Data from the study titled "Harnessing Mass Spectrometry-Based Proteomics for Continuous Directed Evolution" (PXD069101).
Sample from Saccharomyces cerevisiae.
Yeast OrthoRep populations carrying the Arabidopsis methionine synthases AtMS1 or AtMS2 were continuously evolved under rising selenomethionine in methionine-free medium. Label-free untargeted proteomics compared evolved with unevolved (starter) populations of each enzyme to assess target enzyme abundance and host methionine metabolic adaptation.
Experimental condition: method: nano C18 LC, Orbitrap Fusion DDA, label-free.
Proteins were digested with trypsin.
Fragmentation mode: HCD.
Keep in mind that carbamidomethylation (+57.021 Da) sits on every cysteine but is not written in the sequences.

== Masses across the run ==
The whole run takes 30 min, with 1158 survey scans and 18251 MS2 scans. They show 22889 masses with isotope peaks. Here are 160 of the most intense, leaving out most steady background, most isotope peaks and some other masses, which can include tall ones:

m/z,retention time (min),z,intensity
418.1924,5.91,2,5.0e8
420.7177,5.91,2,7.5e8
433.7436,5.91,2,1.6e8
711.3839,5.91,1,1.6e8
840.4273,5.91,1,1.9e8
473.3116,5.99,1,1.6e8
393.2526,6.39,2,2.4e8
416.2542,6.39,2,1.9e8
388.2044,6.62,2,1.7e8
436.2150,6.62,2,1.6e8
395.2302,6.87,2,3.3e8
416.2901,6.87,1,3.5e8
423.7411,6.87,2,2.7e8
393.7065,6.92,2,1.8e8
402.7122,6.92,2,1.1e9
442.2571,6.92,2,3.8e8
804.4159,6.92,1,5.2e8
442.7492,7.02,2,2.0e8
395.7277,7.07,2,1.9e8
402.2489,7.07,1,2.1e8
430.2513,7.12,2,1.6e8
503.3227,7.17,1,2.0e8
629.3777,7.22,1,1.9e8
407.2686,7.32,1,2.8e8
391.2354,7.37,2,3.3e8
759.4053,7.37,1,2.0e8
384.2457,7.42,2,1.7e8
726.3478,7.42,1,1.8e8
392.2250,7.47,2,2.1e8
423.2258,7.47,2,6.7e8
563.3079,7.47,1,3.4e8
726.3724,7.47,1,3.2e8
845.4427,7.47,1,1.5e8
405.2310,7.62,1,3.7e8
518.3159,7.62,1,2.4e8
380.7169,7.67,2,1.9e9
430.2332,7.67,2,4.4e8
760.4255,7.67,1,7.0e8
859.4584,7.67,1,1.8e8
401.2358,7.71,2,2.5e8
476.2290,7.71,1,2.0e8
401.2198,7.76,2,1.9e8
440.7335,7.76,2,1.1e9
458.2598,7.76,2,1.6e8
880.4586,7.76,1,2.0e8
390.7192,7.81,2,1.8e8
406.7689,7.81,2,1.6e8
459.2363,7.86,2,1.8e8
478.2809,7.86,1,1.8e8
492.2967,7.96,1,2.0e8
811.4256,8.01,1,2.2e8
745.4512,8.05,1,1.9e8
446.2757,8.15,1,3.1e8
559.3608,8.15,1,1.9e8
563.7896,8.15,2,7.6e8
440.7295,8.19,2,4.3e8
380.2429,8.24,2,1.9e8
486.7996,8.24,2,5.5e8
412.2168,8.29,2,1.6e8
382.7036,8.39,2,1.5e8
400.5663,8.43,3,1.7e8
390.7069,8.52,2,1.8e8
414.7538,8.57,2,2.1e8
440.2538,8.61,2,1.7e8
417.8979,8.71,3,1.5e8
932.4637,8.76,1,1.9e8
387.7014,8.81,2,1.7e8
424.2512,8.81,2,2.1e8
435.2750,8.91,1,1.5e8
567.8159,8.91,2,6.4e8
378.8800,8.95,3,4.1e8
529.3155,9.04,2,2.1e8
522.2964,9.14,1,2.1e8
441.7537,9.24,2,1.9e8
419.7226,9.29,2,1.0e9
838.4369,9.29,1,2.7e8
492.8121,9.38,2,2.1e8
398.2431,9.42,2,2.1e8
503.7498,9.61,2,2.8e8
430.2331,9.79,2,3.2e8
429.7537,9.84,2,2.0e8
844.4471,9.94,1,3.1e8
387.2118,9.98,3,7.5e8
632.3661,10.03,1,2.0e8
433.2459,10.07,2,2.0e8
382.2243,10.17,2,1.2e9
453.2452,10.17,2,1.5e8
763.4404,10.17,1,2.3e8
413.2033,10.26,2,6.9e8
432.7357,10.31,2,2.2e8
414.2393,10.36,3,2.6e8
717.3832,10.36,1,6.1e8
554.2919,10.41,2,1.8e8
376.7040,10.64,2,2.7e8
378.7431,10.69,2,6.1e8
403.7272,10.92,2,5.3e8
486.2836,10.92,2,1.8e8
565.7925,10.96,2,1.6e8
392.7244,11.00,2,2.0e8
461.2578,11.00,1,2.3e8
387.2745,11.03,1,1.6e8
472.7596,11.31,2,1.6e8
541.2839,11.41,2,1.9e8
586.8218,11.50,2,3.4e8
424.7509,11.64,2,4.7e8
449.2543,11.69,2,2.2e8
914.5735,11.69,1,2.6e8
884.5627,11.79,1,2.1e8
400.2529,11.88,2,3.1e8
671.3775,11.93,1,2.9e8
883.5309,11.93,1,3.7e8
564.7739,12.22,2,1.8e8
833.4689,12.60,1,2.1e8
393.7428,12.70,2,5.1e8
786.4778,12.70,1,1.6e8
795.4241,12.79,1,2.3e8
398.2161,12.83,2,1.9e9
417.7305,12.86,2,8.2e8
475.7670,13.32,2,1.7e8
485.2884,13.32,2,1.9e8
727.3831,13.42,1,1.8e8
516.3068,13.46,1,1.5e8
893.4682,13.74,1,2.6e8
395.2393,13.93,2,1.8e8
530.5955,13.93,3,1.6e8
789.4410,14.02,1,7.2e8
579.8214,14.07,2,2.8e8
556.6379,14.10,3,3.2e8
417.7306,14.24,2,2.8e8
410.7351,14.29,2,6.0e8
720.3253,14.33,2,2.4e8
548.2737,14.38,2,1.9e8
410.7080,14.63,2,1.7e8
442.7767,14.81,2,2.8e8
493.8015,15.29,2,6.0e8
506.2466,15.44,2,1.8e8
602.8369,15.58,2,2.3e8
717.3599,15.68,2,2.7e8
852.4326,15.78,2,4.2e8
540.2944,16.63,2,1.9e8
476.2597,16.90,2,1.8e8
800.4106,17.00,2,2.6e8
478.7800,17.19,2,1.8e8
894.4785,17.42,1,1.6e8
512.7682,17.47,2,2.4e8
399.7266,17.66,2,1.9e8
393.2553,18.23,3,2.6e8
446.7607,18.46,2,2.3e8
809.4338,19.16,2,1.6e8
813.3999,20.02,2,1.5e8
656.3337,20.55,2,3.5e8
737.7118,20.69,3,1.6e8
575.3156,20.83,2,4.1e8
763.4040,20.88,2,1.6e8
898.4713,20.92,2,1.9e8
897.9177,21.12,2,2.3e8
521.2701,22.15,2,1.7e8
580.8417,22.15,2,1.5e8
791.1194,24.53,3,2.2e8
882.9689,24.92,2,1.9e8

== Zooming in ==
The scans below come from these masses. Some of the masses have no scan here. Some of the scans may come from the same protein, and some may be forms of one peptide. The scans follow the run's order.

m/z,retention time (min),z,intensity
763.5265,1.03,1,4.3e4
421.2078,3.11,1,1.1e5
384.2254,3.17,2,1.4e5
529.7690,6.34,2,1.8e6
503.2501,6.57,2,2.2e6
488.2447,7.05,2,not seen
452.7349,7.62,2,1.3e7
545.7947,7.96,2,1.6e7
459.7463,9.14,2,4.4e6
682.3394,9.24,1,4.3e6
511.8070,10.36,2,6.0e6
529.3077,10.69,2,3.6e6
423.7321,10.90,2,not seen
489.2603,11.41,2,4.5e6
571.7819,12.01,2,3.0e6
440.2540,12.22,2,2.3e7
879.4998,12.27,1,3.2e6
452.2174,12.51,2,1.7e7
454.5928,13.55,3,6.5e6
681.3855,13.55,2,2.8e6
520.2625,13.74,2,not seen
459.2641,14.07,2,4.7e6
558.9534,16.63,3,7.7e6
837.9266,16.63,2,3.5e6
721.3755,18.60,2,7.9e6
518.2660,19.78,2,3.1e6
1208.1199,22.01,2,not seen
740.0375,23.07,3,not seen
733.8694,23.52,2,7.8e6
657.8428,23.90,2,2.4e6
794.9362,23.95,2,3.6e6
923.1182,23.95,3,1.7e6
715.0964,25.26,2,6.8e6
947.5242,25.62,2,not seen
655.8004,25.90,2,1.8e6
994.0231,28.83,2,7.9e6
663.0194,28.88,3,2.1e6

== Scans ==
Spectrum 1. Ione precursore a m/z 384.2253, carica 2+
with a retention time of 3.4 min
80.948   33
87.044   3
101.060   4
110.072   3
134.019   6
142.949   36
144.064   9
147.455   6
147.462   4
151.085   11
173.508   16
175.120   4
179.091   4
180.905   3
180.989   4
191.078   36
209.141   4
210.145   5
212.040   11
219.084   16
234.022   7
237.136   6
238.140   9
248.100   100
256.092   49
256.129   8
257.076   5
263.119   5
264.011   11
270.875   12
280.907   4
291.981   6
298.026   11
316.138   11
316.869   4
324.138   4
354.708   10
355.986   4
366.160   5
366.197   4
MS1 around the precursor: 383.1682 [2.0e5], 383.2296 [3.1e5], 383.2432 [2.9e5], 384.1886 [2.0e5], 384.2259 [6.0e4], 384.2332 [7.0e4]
Peptide candidates: no peptide assigned

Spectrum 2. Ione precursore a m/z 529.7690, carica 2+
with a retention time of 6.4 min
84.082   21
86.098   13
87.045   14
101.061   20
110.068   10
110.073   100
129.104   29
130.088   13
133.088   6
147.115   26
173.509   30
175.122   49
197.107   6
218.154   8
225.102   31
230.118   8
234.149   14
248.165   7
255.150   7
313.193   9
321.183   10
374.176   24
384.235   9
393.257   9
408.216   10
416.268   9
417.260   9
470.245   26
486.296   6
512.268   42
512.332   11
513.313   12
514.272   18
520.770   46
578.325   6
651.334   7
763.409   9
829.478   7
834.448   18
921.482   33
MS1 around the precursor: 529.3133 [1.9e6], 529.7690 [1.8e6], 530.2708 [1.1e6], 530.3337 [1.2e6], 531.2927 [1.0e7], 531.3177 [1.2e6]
Peptide candidates: {"HSANAGLSSSK": "high"}
Identified fragments:
110.073	H immonium
520.770	precursor-H2O^2
921.482	y10
225.102	b2
129.104	y1-H2O
147.115	y1
84.082	K-NH3 immonium
834.448	y9
234.149	y2
86.098	L/I immonium
130.088	y1-NH3
321.183	y3
408.216	y4
763.409	y8
651.334	b7
578.325	y6
197.107	a2

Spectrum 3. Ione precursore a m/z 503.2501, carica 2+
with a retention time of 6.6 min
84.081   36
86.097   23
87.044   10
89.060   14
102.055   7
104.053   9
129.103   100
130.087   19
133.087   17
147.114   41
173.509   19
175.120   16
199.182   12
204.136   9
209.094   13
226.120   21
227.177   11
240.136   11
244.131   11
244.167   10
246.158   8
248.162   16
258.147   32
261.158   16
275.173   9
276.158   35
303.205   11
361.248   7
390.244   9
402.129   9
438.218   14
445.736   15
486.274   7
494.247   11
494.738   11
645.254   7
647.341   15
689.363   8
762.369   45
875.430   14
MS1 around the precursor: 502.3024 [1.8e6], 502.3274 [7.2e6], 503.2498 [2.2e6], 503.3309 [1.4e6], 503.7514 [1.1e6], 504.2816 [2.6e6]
Peptide candidates: {"DKDGNDITK": "high"}
Identified fragments:
129.103	y1-H2O
762.369	y7
147.114	y1
84.081	K-NH3 immonium
86.097	L/I immonium
226.120	b2-H2O
130.087	y1-NH3
248.162	y2
647.341	y6
445.736	y8^2
494.738	precursor-NH3^2
494.247	precursor-H2O^2
244.131	b2
402.129	int(DGND)
361.248	y3
645.254	b6

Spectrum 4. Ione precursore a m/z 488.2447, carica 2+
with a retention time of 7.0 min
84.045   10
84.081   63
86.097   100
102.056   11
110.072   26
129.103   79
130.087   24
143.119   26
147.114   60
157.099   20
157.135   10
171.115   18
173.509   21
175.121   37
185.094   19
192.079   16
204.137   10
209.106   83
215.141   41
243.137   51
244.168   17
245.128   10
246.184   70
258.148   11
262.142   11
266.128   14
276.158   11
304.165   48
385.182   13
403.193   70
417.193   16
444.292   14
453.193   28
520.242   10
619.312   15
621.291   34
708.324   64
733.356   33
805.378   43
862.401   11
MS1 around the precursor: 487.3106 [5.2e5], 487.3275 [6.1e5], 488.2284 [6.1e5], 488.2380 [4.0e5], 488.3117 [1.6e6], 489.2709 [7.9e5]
Peptide candidates: {"VAPSTTDER": "high"}
Identified fragments:
403.193	y7^2
708.324	y6
304.165	y2
805.378	y7
175.121	y1
621.291	y5
143.119	a2
171.115	b2
102.056	E immonium
84.045	E-H2O immonium
520.242	y4

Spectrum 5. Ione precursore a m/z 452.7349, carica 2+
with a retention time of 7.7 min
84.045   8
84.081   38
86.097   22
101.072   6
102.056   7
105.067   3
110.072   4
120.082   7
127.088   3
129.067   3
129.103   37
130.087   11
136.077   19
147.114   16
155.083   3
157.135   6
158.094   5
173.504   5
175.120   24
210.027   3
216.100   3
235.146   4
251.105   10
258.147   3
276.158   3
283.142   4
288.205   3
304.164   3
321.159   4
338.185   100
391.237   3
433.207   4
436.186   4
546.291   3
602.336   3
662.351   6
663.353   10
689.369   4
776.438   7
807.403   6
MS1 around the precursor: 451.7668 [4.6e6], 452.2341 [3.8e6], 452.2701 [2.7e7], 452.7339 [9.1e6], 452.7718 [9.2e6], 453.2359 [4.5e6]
Peptide candidates: {"PGQQAFEK": "medium"}
Identified fragments:
84.081	K-NH3 immonium
129.103	y1-H2O
147.114	y1
130.087	y1-NH3
84.045	E-H2O immonium
102.056	E immonium
120.082	F immonium
807.403	y7
101.072	Q immonium
283.142	b3
127.088	a2
258.147	y2-H2O
155.083	b2
276.158	y2

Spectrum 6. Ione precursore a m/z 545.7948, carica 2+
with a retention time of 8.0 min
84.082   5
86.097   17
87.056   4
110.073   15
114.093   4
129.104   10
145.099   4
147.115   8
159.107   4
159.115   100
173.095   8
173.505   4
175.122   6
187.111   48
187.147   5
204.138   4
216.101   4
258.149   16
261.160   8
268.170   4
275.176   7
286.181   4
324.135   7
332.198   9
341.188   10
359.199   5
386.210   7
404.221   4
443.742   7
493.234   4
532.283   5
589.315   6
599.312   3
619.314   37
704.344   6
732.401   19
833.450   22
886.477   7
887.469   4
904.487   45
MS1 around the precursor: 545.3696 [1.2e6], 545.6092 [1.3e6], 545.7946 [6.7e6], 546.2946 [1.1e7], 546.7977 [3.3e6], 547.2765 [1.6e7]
Peptide candidates: {"SVATISQEQK": "high"}
Identified fragments:
159.115	a2
187.111	b2
904.487	y8
619.314	y5
833.450	y7
732.401	y6
86.097	L/I immonium
258.149	b3
129.104	y1-H2O
341.188	b4-H2O
147.115	y1
173.095	int(AT)
886.477	y8-H2O
275.176	y2
386.210	y3-H2O
443.742	y8-H2O^2
532.283	y4
359.199	b4
84.082	K-NH3 immonium
145.099	int(AT-CO)
404.221	y3
268.170	int(ATI-H2O)
286.181	int(ATI)
887.469	y8-NH3
216.101	int(SQ)

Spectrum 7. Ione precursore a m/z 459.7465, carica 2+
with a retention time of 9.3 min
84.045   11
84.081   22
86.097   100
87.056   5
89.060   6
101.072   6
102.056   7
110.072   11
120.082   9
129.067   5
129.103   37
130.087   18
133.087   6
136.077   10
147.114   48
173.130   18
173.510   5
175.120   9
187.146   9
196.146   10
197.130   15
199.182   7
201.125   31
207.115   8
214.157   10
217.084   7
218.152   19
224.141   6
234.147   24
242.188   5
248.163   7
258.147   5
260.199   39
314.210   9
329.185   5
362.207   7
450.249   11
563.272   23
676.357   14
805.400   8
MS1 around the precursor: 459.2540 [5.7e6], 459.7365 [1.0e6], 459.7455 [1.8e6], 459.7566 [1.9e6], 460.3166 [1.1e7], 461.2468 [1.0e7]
Peptide candidates: {"TDNLIGTGK": "very low", "RREEEAK via the M+1 peak": "very low"}
Identified fragments under the best match:
86.097	L/I immonium
147.114	y1
129.103	y1-H2O
84.081	K-NH3 immonium
130.087	y1-NH3
217.084	b2
362.207	y4
87.056	N immonium

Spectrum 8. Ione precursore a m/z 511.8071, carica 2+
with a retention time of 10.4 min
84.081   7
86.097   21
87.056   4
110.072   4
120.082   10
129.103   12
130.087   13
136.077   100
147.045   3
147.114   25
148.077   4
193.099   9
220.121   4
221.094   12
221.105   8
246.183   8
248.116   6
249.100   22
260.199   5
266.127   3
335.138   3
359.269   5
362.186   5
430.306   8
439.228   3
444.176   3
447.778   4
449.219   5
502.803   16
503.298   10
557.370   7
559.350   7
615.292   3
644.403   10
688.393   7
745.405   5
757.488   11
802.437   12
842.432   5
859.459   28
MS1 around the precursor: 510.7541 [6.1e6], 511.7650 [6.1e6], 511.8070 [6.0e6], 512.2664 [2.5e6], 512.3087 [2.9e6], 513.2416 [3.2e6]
Peptide candidates: {"QHLSPSLIK": "high"}
Identified fragments:
147.114	y1
249.100	b2-NH3
86.097	L/I immonium
502.803	precursor-H2O^2
130.087	y1-NH3
129.103	y1-H2O
757.488	y7
644.403	y6
503.298	precursor-NH3^2
84.081	K-NH3 immonium
557.370	y5
248.116	b2-H2O
260.199	y2
362.186	b3-NH3
449.219	b4-NH3
745.405	b7-H2O
110.072	H immonium
447.778	y8^2
266.127	b2
Apparently also in the isolation window: YGNEEALVK [z=2] - b2 221.094, y2 246.183, b3 335.138, y3 359.269, y4 430.306, y5 559.350, y6 688.393, y7 802.437, y8 859.459

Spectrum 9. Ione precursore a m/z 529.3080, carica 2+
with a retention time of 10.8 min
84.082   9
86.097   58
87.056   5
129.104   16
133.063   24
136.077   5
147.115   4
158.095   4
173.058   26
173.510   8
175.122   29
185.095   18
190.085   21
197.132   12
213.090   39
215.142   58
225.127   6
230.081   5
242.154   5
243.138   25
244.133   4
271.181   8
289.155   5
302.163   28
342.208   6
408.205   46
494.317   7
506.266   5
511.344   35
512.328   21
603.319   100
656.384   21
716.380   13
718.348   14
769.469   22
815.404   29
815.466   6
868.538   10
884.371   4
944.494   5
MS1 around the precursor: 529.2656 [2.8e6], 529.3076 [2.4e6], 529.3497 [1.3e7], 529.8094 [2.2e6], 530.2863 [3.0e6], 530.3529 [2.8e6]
Peptide candidates: {"KLATGANIVGN": "fairly high"}
Identified fragments:
86.097	L/I immonium
173.058	y2-NH3
133.063	y1
769.469	b8
190.085	y2
656.384	b7
868.538	b9
84.082	K-NH3 immonium
87.056	N immonium
289.155	y3

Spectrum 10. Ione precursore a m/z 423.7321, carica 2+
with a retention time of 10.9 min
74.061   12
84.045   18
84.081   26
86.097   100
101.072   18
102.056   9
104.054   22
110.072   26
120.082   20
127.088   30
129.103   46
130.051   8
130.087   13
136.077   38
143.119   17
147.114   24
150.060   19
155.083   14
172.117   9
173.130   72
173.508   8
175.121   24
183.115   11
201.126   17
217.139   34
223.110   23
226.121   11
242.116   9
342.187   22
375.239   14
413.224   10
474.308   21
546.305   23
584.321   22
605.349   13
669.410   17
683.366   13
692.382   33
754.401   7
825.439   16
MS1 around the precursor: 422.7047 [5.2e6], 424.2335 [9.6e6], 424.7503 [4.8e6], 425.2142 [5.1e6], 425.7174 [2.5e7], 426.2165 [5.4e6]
Peptide candidates: {"GPSMVLSR": "high"}
Identified fragments:
86.097	L/I immonium
692.382	y6
127.088	a2
175.121	y1
104.054	M immonium
474.308	y4
375.239	y3
155.083	b2
605.349	y5
242.116	b3

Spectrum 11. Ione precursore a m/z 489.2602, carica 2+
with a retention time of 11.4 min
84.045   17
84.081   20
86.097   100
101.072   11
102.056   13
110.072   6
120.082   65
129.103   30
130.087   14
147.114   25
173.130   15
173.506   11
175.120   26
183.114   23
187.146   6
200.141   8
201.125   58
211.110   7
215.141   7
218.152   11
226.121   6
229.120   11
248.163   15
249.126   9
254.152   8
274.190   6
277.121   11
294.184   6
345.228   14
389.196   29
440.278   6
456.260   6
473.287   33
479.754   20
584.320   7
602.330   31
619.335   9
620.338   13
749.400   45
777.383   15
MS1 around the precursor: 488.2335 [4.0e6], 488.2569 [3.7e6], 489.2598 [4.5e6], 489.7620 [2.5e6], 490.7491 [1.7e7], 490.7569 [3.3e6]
Peptide candidates: {"EVFEQAVR": "high"}
Identified fragments:
120.082	F immonium
201.125	a2
749.400	y6
473.287	y4
602.330	y5
175.120	y1
84.045	E-H2O immonium
345.228	y3
102.056	a1
277.121	int(FE)
101.072	Q immonium
229.120	b2
249.126	int(FE-CO)
584.320	y5-H2O
211.110	b2-H2O
274.190	y2
456.260	y4-NH3

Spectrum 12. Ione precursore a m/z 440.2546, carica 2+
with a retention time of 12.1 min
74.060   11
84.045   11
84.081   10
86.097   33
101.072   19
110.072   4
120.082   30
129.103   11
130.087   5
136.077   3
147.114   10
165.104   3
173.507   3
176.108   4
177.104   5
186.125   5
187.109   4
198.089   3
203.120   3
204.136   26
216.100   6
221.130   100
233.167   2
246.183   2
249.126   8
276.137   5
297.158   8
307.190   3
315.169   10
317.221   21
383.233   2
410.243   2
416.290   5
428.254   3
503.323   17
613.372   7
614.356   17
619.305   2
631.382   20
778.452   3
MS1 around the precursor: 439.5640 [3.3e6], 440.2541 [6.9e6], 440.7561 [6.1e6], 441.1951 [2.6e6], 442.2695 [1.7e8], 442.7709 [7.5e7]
Peptide candidates: {"TFQSVIGK": "high"}
Identified fragments:
221.130	a2
86.097	L/I immonium
120.082	F immonium
204.136	y2
317.221	y3
631.382	y6
101.072	Q immonium
503.323	y5
614.356	y6-NH3
74.060	a1
129.103	y1-H2O
84.045	Q-NH3 immonium
315.169	int(QSV)
84.081	K-NH3 immonium
147.114	y1
249.126	b2
297.158	int(QSV-H2O)
613.372	y6-H2O
216.100	int(QS)
130.087	y1-NH3
416.290	y4
276.137	int(FQ)
186.125	y2-H2O
187.109	y2-NH3
778.452	y7
307.190	y6-H2O^2
428.254	int(QSVI)
198.089	int(QS-H2O)

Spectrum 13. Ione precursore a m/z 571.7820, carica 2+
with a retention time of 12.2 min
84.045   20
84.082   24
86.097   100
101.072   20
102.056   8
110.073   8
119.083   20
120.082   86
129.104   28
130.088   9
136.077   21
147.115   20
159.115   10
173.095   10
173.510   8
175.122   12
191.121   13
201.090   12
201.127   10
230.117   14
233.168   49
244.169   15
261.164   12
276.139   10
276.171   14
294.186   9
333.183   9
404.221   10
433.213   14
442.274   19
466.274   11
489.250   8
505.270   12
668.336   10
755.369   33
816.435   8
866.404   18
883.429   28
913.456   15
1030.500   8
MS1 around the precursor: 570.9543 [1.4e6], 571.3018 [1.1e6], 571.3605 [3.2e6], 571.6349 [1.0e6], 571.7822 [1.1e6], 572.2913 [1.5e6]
Peptide candidates: {"TQDQVNYFK": "fairly high"}
Identified fragments:
120.082	F immonium
129.104	y1-H2O
84.082	K-NH3 immonium
136.077	Y immonium
84.045	Q-NH3 immonium
147.115	y1
101.072	Q immonium
913.456	y7
276.171	y2-H2O
230.117	b2
130.088	y1-NH3
294.186	y2

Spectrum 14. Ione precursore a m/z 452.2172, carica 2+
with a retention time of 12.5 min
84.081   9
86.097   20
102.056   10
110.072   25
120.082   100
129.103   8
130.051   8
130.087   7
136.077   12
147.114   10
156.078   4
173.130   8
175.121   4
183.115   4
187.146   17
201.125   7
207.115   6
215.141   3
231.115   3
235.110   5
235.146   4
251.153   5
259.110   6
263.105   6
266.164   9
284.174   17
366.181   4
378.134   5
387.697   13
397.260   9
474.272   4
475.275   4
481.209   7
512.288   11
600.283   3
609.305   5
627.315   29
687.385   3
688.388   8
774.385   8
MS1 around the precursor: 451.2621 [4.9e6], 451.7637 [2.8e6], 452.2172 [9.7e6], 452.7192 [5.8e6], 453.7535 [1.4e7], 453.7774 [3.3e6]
Peptide candidates: {"[Acetyl]-SFDDLHK": "high"}
Identified fragments:
120.082	F immonium
627.315	y5
110.072	H immonium
86.097	L/I immonium
284.174	y2
387.697	y6^2
512.288	y4
147.114	y1
102.056	a1
84.081	K-NH3 immonium
397.260	y3
266.164	y2-H2O
129.103	y1-H2O
130.051	b1
774.385	y6
130.087	y1-NH3
481.209	int(DDLH)
263.105	int(FD)
259.110	b2-H2O
378.134	int(FDD)
251.153	int(LH)
609.305	y5-H2O
235.110	int(FD-CO)
366.181	int(DLH)

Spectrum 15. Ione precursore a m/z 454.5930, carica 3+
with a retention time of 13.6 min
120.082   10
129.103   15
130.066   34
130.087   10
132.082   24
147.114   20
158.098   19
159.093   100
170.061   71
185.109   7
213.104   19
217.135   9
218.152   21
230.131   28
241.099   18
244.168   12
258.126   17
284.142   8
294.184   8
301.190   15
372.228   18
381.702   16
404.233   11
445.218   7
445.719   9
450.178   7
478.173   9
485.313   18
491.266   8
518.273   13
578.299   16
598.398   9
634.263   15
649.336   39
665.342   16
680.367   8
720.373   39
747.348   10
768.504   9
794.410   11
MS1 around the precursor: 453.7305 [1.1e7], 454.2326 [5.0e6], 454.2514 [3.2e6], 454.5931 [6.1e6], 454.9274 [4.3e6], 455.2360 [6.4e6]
Peptide candidates: {"QNDHVGIILAGPK": "high"}
Identified fragments:
147.114	y1
372.228	y4
485.313	y5
301.190	y3
129.103	y1-H2O
634.263	b6-NH3
244.168	y2
130.087	y1-NH3
747.348	b7-NH3
478.173	b4-NH3
598.398	y6
768.504	y8

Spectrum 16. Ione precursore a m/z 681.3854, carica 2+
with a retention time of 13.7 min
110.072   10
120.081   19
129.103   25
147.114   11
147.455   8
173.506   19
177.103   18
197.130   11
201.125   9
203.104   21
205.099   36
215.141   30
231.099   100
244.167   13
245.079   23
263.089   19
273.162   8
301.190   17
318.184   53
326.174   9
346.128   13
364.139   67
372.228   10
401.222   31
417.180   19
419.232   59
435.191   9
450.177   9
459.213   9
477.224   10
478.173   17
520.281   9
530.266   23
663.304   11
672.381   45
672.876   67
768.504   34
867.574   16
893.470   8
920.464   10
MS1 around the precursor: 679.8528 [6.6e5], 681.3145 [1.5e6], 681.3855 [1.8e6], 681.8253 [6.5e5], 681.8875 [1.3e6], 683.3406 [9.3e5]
Same neutral mass as scan 15, in a different charge state and at about the same time. Recurring here: scan 15's y1, y2, y3, y4 and y8.
Peptide candidates: {"QNDHVGIILAGPK": "high"}
Identified fragments:
672.876	precursor-NH3^2
672.381	precursor-H2O^2
768.504	y8
129.103	y1-H2O
478.173	b4-NH3
301.190	y3
867.574	y9
244.167	y2
147.114	y1
372.228	y4
110.072	H immonium

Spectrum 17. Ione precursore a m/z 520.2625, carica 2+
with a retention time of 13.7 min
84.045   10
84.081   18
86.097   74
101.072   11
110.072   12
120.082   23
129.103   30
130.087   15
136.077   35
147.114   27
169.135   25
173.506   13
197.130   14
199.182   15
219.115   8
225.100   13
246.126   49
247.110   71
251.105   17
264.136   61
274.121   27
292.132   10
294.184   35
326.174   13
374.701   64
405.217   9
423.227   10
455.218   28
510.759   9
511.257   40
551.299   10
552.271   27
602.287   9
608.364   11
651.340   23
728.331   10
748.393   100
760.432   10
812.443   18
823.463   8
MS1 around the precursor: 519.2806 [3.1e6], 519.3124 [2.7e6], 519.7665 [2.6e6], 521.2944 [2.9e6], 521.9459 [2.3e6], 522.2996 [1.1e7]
Peptide candidates: {"QYPVEEFK": "high"}
Identified fragments:
748.393	y6
374.701	y6^2
264.136	a2
511.257	precursor-H2O^2
136.077	Y immonium
294.184	y2
129.103	y1-H2O
455.218	int(PVEE)
147.114	y1
552.271	y4
274.121	b2-H2O
169.135	int(PV-CO)
651.340	y5
120.082	F immonium
84.081	K-NH3 immonium
130.087	y1-NH3
197.130	int(PV)
326.174	y5^2
101.072	a1
84.045	E-H2O immonium
292.132	b2
728.331	b6-H2O
423.227	y3
405.217	y3-H2O
602.287	int(PVEEF)

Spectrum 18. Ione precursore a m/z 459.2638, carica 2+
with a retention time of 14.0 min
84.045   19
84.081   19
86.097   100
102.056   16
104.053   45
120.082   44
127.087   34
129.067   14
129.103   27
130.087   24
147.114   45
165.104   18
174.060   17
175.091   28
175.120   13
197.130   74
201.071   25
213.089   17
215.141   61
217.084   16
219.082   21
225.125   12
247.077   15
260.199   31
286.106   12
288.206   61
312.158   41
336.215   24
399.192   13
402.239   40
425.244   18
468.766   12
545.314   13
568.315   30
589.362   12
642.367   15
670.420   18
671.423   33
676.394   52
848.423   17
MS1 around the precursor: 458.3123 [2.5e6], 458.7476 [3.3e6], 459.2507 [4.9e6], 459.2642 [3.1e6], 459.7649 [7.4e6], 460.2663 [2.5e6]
Peptide candidates: {"AMLSIPASK": "low"}
Identified fragments:
86.097	L/I immonium
147.114	y1
104.053	M immonium
402.239	y4
175.091	a2
129.103	y1-H2O
130.087	y1-NH3
84.081	K-NH3 immonium

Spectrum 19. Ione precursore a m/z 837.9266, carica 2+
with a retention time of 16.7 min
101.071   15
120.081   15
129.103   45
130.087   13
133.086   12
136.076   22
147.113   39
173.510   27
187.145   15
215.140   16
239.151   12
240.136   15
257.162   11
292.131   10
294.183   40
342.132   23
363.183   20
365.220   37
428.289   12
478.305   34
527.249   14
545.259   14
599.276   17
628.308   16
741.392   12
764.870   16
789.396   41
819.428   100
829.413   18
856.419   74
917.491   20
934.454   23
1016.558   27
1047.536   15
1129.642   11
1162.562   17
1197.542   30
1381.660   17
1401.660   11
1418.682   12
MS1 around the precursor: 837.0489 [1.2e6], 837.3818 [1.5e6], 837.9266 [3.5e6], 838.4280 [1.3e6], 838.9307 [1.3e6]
Peptide candidates: {"KQQQDLDPEDIAFK": "high"}
Identified fragments:
819.428	y7
856.419	b7
129.103	y1-H2O
294.183	y2
147.113	y1
365.220	y3
478.305	y4
1197.542	b10
934.454	y8
342.132	int(DPE)
829.413	precursor-NH3^2
599.276	b10^2
1381.660	b12
1162.562	y10
764.870	b13^2
628.308	b5
120.081	F immonium
240.136	b2-NH3
101.071	Q immonium
1047.536	y9
130.087	y1-NH3
741.392	b6
239.151	b2-H2O
1418.682	y12
1401.660	y12-NH3
257.162	b2

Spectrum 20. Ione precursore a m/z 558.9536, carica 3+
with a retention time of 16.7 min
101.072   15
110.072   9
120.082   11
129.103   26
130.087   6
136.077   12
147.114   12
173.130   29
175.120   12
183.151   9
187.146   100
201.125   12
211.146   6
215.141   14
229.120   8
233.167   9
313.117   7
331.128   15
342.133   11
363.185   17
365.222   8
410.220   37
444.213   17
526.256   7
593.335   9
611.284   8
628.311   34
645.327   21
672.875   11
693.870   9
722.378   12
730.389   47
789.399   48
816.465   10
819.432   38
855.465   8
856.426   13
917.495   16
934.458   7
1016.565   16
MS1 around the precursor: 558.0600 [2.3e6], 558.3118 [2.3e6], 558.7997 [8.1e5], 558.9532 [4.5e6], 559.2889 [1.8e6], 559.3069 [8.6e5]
Same neutral mass as scan 19, at another charge and at about the same time. Recurring here: that scan's b5, b7, y1, y3, y7 and y8.
Peptide candidates: {"KQQQDLDPEDIAFK": "high"}
Identified fragments:
819.432	y7
410.220	y7^2
628.311	b5
129.103	y1-H2O
101.072	Q immonium
856.426	b7
147.114	y1
722.378	y6
342.133	int(DPE)
120.082	F immonium
593.335	y5
611.284	b5-NH3
365.222	y3
526.256	int(PEDIA)
934.458	y8
130.087	y1-NH3

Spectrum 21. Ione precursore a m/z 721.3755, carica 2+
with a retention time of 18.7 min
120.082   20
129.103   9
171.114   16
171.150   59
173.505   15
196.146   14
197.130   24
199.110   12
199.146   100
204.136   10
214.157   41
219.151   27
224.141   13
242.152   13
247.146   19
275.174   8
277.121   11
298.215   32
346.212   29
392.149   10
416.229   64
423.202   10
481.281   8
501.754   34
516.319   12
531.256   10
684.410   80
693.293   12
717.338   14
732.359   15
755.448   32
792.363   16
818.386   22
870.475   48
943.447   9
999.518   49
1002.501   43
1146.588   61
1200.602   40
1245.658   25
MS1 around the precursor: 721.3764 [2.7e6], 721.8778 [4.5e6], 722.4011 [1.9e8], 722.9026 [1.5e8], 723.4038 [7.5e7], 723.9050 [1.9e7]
Peptide candidates: {"QLPTPLVDDMNAK": "fairly high"}
Identified fragments:
1002.501	y9
214.157	a2
1200.602	y11
501.754	y9^2
792.363	y7
242.152	b2
224.141	b2-H2O
693.293	y6
129.103	y1-H2O

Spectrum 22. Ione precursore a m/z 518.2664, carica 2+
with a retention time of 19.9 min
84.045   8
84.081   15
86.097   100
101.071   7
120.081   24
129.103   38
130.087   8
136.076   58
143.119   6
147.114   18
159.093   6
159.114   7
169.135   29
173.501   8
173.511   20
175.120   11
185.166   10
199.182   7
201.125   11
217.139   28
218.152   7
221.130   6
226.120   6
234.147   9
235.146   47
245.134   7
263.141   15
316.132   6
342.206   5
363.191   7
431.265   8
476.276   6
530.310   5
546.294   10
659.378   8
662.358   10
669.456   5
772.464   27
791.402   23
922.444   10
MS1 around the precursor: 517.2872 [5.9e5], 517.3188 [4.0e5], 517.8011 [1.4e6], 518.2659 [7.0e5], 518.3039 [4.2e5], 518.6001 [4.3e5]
Peptide candidates: {"LMEWLESK": "high"}
Identified fragments:
86.097	L/I immonium
129.103	y1-H2O
217.139	a2
791.402	y6
147.114	y1
84.081	K-NH3 immonium
662.358	y5
922.444	y7
234.147	y2
84.045	E-H2O immonium
130.087	y1-NH3
245.134	b2
363.191	y3
159.093	W immonium
476.276	y4

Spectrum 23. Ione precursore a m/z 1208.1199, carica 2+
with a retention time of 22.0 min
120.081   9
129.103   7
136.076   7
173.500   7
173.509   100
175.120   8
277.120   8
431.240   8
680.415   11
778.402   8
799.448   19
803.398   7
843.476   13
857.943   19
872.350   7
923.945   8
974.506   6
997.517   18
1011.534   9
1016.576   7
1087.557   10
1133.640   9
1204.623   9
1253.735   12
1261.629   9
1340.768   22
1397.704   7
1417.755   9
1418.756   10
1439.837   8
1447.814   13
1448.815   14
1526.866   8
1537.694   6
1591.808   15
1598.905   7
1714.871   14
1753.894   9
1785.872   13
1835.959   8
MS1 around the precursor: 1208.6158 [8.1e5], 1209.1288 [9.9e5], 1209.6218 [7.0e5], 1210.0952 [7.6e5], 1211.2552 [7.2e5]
Peptide candidates: {"FEENPSNASVSPVTIYPTPIPR": "fairly high"}
Identified fragments:
1340.768	y12
799.448	y15^2
843.476	y7
1253.735	y11
680.415	y6
120.081	F immonium
175.120	y1
1439.837	y13
1526.866	y14
277.120	b2
136.076	Y immonium
872.350	b8-NH3

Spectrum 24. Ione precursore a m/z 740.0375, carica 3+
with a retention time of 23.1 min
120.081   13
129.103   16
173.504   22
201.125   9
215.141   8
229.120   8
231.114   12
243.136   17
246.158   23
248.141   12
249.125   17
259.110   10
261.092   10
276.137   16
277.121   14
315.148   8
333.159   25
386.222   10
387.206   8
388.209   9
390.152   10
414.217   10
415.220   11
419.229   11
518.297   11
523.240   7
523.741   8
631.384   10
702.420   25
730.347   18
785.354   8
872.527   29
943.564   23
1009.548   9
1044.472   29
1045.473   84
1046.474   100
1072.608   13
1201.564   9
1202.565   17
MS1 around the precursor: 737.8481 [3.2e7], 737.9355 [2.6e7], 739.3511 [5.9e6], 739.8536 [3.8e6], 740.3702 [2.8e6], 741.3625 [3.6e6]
Peptide candidates: {"LDETNADSNISHIFMPVVSK via the M+1 peak": "very low", "KFLEYRDIDLDEEYELK": "very low"}
Identified fragments under the best match:
129.103	y1-H2O
120.081	F immonium
201.125	a2
229.120	b2

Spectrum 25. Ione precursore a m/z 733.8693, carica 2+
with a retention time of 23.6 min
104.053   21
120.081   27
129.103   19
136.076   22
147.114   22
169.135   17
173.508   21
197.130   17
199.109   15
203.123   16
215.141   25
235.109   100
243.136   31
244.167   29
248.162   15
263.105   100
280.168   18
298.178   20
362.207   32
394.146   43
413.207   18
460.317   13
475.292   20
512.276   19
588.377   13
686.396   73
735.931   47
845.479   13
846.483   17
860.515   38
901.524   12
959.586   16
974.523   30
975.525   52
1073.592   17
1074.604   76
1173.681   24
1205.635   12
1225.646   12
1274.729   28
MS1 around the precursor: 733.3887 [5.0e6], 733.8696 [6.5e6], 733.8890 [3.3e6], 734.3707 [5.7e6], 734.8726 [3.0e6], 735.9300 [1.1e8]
Peptide candidates: {"DFMVEQELLNTK": "high"}
Identified fragments:
235.109	a2
263.105	b2
394.146	b3
362.207	y3
974.523	y8
120.081	F immonium
147.114	y1
104.053	M immonium
475.292	y4
129.103	y1-H2O
1073.592	y9
248.162	y2
845.479	y7
588.377	y5

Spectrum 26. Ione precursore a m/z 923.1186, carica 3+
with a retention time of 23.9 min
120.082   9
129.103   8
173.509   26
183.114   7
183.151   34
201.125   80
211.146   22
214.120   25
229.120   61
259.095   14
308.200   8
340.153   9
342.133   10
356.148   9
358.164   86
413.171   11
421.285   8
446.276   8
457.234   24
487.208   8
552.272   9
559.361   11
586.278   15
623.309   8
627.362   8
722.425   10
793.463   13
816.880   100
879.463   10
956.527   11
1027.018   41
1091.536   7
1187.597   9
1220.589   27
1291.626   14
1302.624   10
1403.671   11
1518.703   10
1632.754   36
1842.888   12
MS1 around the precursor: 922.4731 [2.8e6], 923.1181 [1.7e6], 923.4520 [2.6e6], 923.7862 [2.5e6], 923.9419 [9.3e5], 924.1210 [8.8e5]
Peptide candidates: {"DIEVEEPIPLPEDAPEDAEQEFKK": "fairly high"}
Identified fragments:
816.880	y14^2
358.164	b3
201.125	a2
229.120	b2
1027.018	y18^2
1632.754	y14
183.151	int(PI-CO)
1220.589	y10
457.234	b4
211.146	int(PI)
586.278	b5
259.095	int(EE)
1291.626	y11
1842.888	y16
413.171	int(PEDA)
879.463	y7
342.133	int(PED)
340.153	b3-H2O
120.082	F immonium
552.272	int(PLPED)
356.148	int(EEP)
421.285	int(PIPL)
623.309	int(PLPEDA)
308.200	int(PIP)
129.103	y1-H2O
487.208	int(EVEE)
1091.536	y19^2

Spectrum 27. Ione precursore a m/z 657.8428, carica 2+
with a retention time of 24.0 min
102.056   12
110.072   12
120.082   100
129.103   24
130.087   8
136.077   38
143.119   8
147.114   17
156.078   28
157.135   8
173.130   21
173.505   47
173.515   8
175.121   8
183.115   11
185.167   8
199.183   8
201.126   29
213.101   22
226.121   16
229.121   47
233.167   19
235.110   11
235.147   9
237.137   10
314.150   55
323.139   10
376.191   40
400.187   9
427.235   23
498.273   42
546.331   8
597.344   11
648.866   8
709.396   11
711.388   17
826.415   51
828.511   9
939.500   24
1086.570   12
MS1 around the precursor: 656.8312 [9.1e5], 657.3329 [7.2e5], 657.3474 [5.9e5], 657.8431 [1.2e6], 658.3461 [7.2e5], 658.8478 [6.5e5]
Peptide candidates: {"LDFLDNVAITGH": "high"}
Identified fragments:
120.082	F immonium
314.150	y3
826.415	y8
229.121	b2
498.273	y5
376.191	b3
201.126	a2
156.078	y1
939.500	y9
427.235	y4
213.101	y2
711.388	y7
1086.570	y10
110.072	H immonium
597.344	y6
400.187	int(DNVA)

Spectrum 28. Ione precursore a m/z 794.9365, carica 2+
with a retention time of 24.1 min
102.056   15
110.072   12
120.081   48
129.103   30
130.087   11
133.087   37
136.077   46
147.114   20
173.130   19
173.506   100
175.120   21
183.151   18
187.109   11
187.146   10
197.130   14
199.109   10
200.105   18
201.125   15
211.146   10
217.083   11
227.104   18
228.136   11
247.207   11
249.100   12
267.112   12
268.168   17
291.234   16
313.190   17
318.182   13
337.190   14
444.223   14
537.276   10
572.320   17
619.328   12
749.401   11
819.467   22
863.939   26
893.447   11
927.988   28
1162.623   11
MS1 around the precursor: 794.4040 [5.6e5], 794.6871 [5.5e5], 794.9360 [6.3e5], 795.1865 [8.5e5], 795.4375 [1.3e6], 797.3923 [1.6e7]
Peptide candidates: {"ESEISQKLTNVNVK": "low"}
Identified fragments:
129.103	y1-H2O
147.114	y1
102.056	a1
130.087	y1-NH3
217.083	b2

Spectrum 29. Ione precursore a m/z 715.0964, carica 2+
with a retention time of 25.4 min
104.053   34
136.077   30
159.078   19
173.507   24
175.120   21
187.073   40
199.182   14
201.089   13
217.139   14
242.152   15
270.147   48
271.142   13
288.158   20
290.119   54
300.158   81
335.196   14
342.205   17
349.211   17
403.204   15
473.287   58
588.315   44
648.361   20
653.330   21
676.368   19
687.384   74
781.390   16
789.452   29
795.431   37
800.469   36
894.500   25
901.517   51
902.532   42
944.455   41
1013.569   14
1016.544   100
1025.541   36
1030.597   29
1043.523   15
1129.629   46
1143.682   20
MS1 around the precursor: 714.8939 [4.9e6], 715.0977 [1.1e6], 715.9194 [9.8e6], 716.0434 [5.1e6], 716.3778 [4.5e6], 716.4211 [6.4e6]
Peptide candidates: unknown

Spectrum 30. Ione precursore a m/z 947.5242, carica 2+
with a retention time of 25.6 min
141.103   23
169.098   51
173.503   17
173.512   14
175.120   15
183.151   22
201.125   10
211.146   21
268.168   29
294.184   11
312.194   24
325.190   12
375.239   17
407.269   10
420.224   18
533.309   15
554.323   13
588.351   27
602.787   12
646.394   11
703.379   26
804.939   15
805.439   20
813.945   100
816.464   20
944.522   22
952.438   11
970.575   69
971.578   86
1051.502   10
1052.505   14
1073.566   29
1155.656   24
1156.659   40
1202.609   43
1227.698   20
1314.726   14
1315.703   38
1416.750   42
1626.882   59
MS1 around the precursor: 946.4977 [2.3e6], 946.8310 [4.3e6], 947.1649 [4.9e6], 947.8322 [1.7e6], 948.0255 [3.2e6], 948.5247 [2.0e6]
Peptide candidates: {"APVPLTLEEQIDNVSLR": "high"}
Identified fragments:
813.945	y14^2
1626.882	y14
169.098	b2
1202.609	y10
1416.750	y12
1315.703	y11
268.168	b3
1073.566	y9
588.351	y5
703.379	y6
312.194	int(PLT)
141.103	a2
944.522	y8
183.151	int(PL-CO)
211.146	int(PL)
816.464	y7
805.439	y14-NH3^2
375.239	y3
804.939	y14-H2O^2
175.120	y1
554.323	int(PLTLE)
294.184	int(PVP)
407.269	int(PVPL)
201.125	int(SL)

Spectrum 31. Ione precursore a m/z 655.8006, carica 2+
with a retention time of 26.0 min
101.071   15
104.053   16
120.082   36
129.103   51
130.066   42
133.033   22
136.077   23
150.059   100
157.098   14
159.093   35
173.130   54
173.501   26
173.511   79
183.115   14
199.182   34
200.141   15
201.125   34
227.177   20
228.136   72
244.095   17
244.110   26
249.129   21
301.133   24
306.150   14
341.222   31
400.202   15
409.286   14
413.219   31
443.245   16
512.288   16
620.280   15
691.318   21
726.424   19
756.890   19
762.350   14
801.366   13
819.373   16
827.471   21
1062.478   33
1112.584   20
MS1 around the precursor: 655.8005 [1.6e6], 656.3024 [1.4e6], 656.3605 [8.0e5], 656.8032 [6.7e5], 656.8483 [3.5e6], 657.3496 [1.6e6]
Peptide candidates: {"AAQDSFAAGWGVM": "high"}
Identified fragments:
150.059	y1
120.082	F immonium
159.093	W immonium
1062.478	b11
301.133	int(GWG)
691.318	b7
249.129	y2
819.373	b9
104.053	M immonium
400.202	int(GWGV)
101.071	Q immonium
620.280	y6
762.350	b8
306.150	y3
801.366	b9-H2O

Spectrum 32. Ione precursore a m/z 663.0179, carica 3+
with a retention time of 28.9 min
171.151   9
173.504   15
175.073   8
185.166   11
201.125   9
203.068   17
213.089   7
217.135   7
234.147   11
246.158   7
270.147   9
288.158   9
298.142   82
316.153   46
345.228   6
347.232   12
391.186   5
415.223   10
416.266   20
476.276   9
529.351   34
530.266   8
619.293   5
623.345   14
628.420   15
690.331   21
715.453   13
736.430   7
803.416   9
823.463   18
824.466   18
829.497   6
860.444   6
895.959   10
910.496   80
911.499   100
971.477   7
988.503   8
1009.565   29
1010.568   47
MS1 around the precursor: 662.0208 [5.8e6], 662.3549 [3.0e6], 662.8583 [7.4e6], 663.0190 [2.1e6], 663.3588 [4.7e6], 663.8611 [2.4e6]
Peptide candidates: {"[Acetyl]-STPFGLDLGNNNSVLAVAR": "fairly high"}
Identified fragments:
529.351	y5
416.266	y4
628.420	y6
715.453	y7
246.158	y2
213.089	b2-H2O
345.228	y3
829.497	y8

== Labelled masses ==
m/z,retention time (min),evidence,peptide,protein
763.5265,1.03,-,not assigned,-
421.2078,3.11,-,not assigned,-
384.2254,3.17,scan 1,not assigned,-
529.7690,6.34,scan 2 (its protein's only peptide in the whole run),HSANAGLSSSK,YMR31 (rests on one peptide)
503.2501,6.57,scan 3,DKDGNDITK,YNL247W
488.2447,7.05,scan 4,VAPSTTDER,TRP5
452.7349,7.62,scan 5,PGQQAFEK (uncertain),"HXK1, if the peptide is right"
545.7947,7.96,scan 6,SVATISQEQK,ARO2
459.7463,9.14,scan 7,TDNLIGTGK (only a guess),"PFY1, if the peptide is right"
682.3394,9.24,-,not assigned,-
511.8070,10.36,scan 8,QHLSPSLIK,ILV1
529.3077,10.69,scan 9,KLATGANIVGN,PSA1
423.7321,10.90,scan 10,GPSMVLSR,PWP1
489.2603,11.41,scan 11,EVFEQAVR,RHO5
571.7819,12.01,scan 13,TQDQVNYFK,YMR090W
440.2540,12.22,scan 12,TFQSVIGK,TRP5
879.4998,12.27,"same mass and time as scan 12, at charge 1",TFQSVIGK,TRP5
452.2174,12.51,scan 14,[Acetyl]-SFDDLHK,GLK1
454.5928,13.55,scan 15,QNDHVGIILAGPK,YHI9
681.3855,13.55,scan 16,QNDHVGIILAGPK,YHI9
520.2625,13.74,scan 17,QYPVEEFK,DPS1
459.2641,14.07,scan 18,AMLSIPASK (only a guess),"ARO2, if the peptide is right"
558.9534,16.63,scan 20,KQQQDLDPEDIAFK,TMA7
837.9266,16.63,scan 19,KQQQDLDPEDIAFK,TMA7
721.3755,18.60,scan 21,QLPTPLVDDMNAK,YGL117W
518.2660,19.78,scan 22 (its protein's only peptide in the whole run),LMEWLESK,APN1 (rests on one peptide)
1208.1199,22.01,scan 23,FEENPSNASVSPVTIYPTPIPR,GSH2
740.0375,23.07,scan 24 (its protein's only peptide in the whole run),LDETNADSNISHIFMPVVSK via the M+1 peak (only a guess),"YGL159W, if the peptide is right (rests on one peptide)"
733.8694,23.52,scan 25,DFMVEQELLNTK,HXK1
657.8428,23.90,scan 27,LDFLDNVAITGH,YJL068C
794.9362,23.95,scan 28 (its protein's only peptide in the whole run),ESEISQKLTNVNVK (uncertain),"SMC3, if the peptide is right (rests on one peptide)"
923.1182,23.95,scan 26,DIEVEEPIPLPEDAPEDAEQEFKK,SSE1
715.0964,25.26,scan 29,not assigned,-
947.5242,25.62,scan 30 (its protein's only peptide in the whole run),APVPLTLEEQIDNVSLR,SNL1 (rests on one peptide)
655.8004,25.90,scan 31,AAQDSFAAGWGVM,ENO1
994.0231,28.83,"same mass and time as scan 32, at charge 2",[Acetyl]-STPFGLDLGNNNSVLAVAR,SSE1 (or a close relative)
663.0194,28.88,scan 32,[Acetyl]-STPFGLDLGNNNSVLAVAR,SSE1 (or a close relative)

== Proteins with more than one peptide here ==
- Scans 4 and 12: 2 peptides of Tryptophan synthase (TRP5, P00931). These scans cover residues 155-163 and 500-507 of its 707 residues.
- Scans 26 and 32: 2 peptides of Heat shock protein homolog SSE1 (SSE1, P32589). These scans cover residues 2-20 and 500-523 of its 693 residues. 1 of the peptides could also come from a close relative.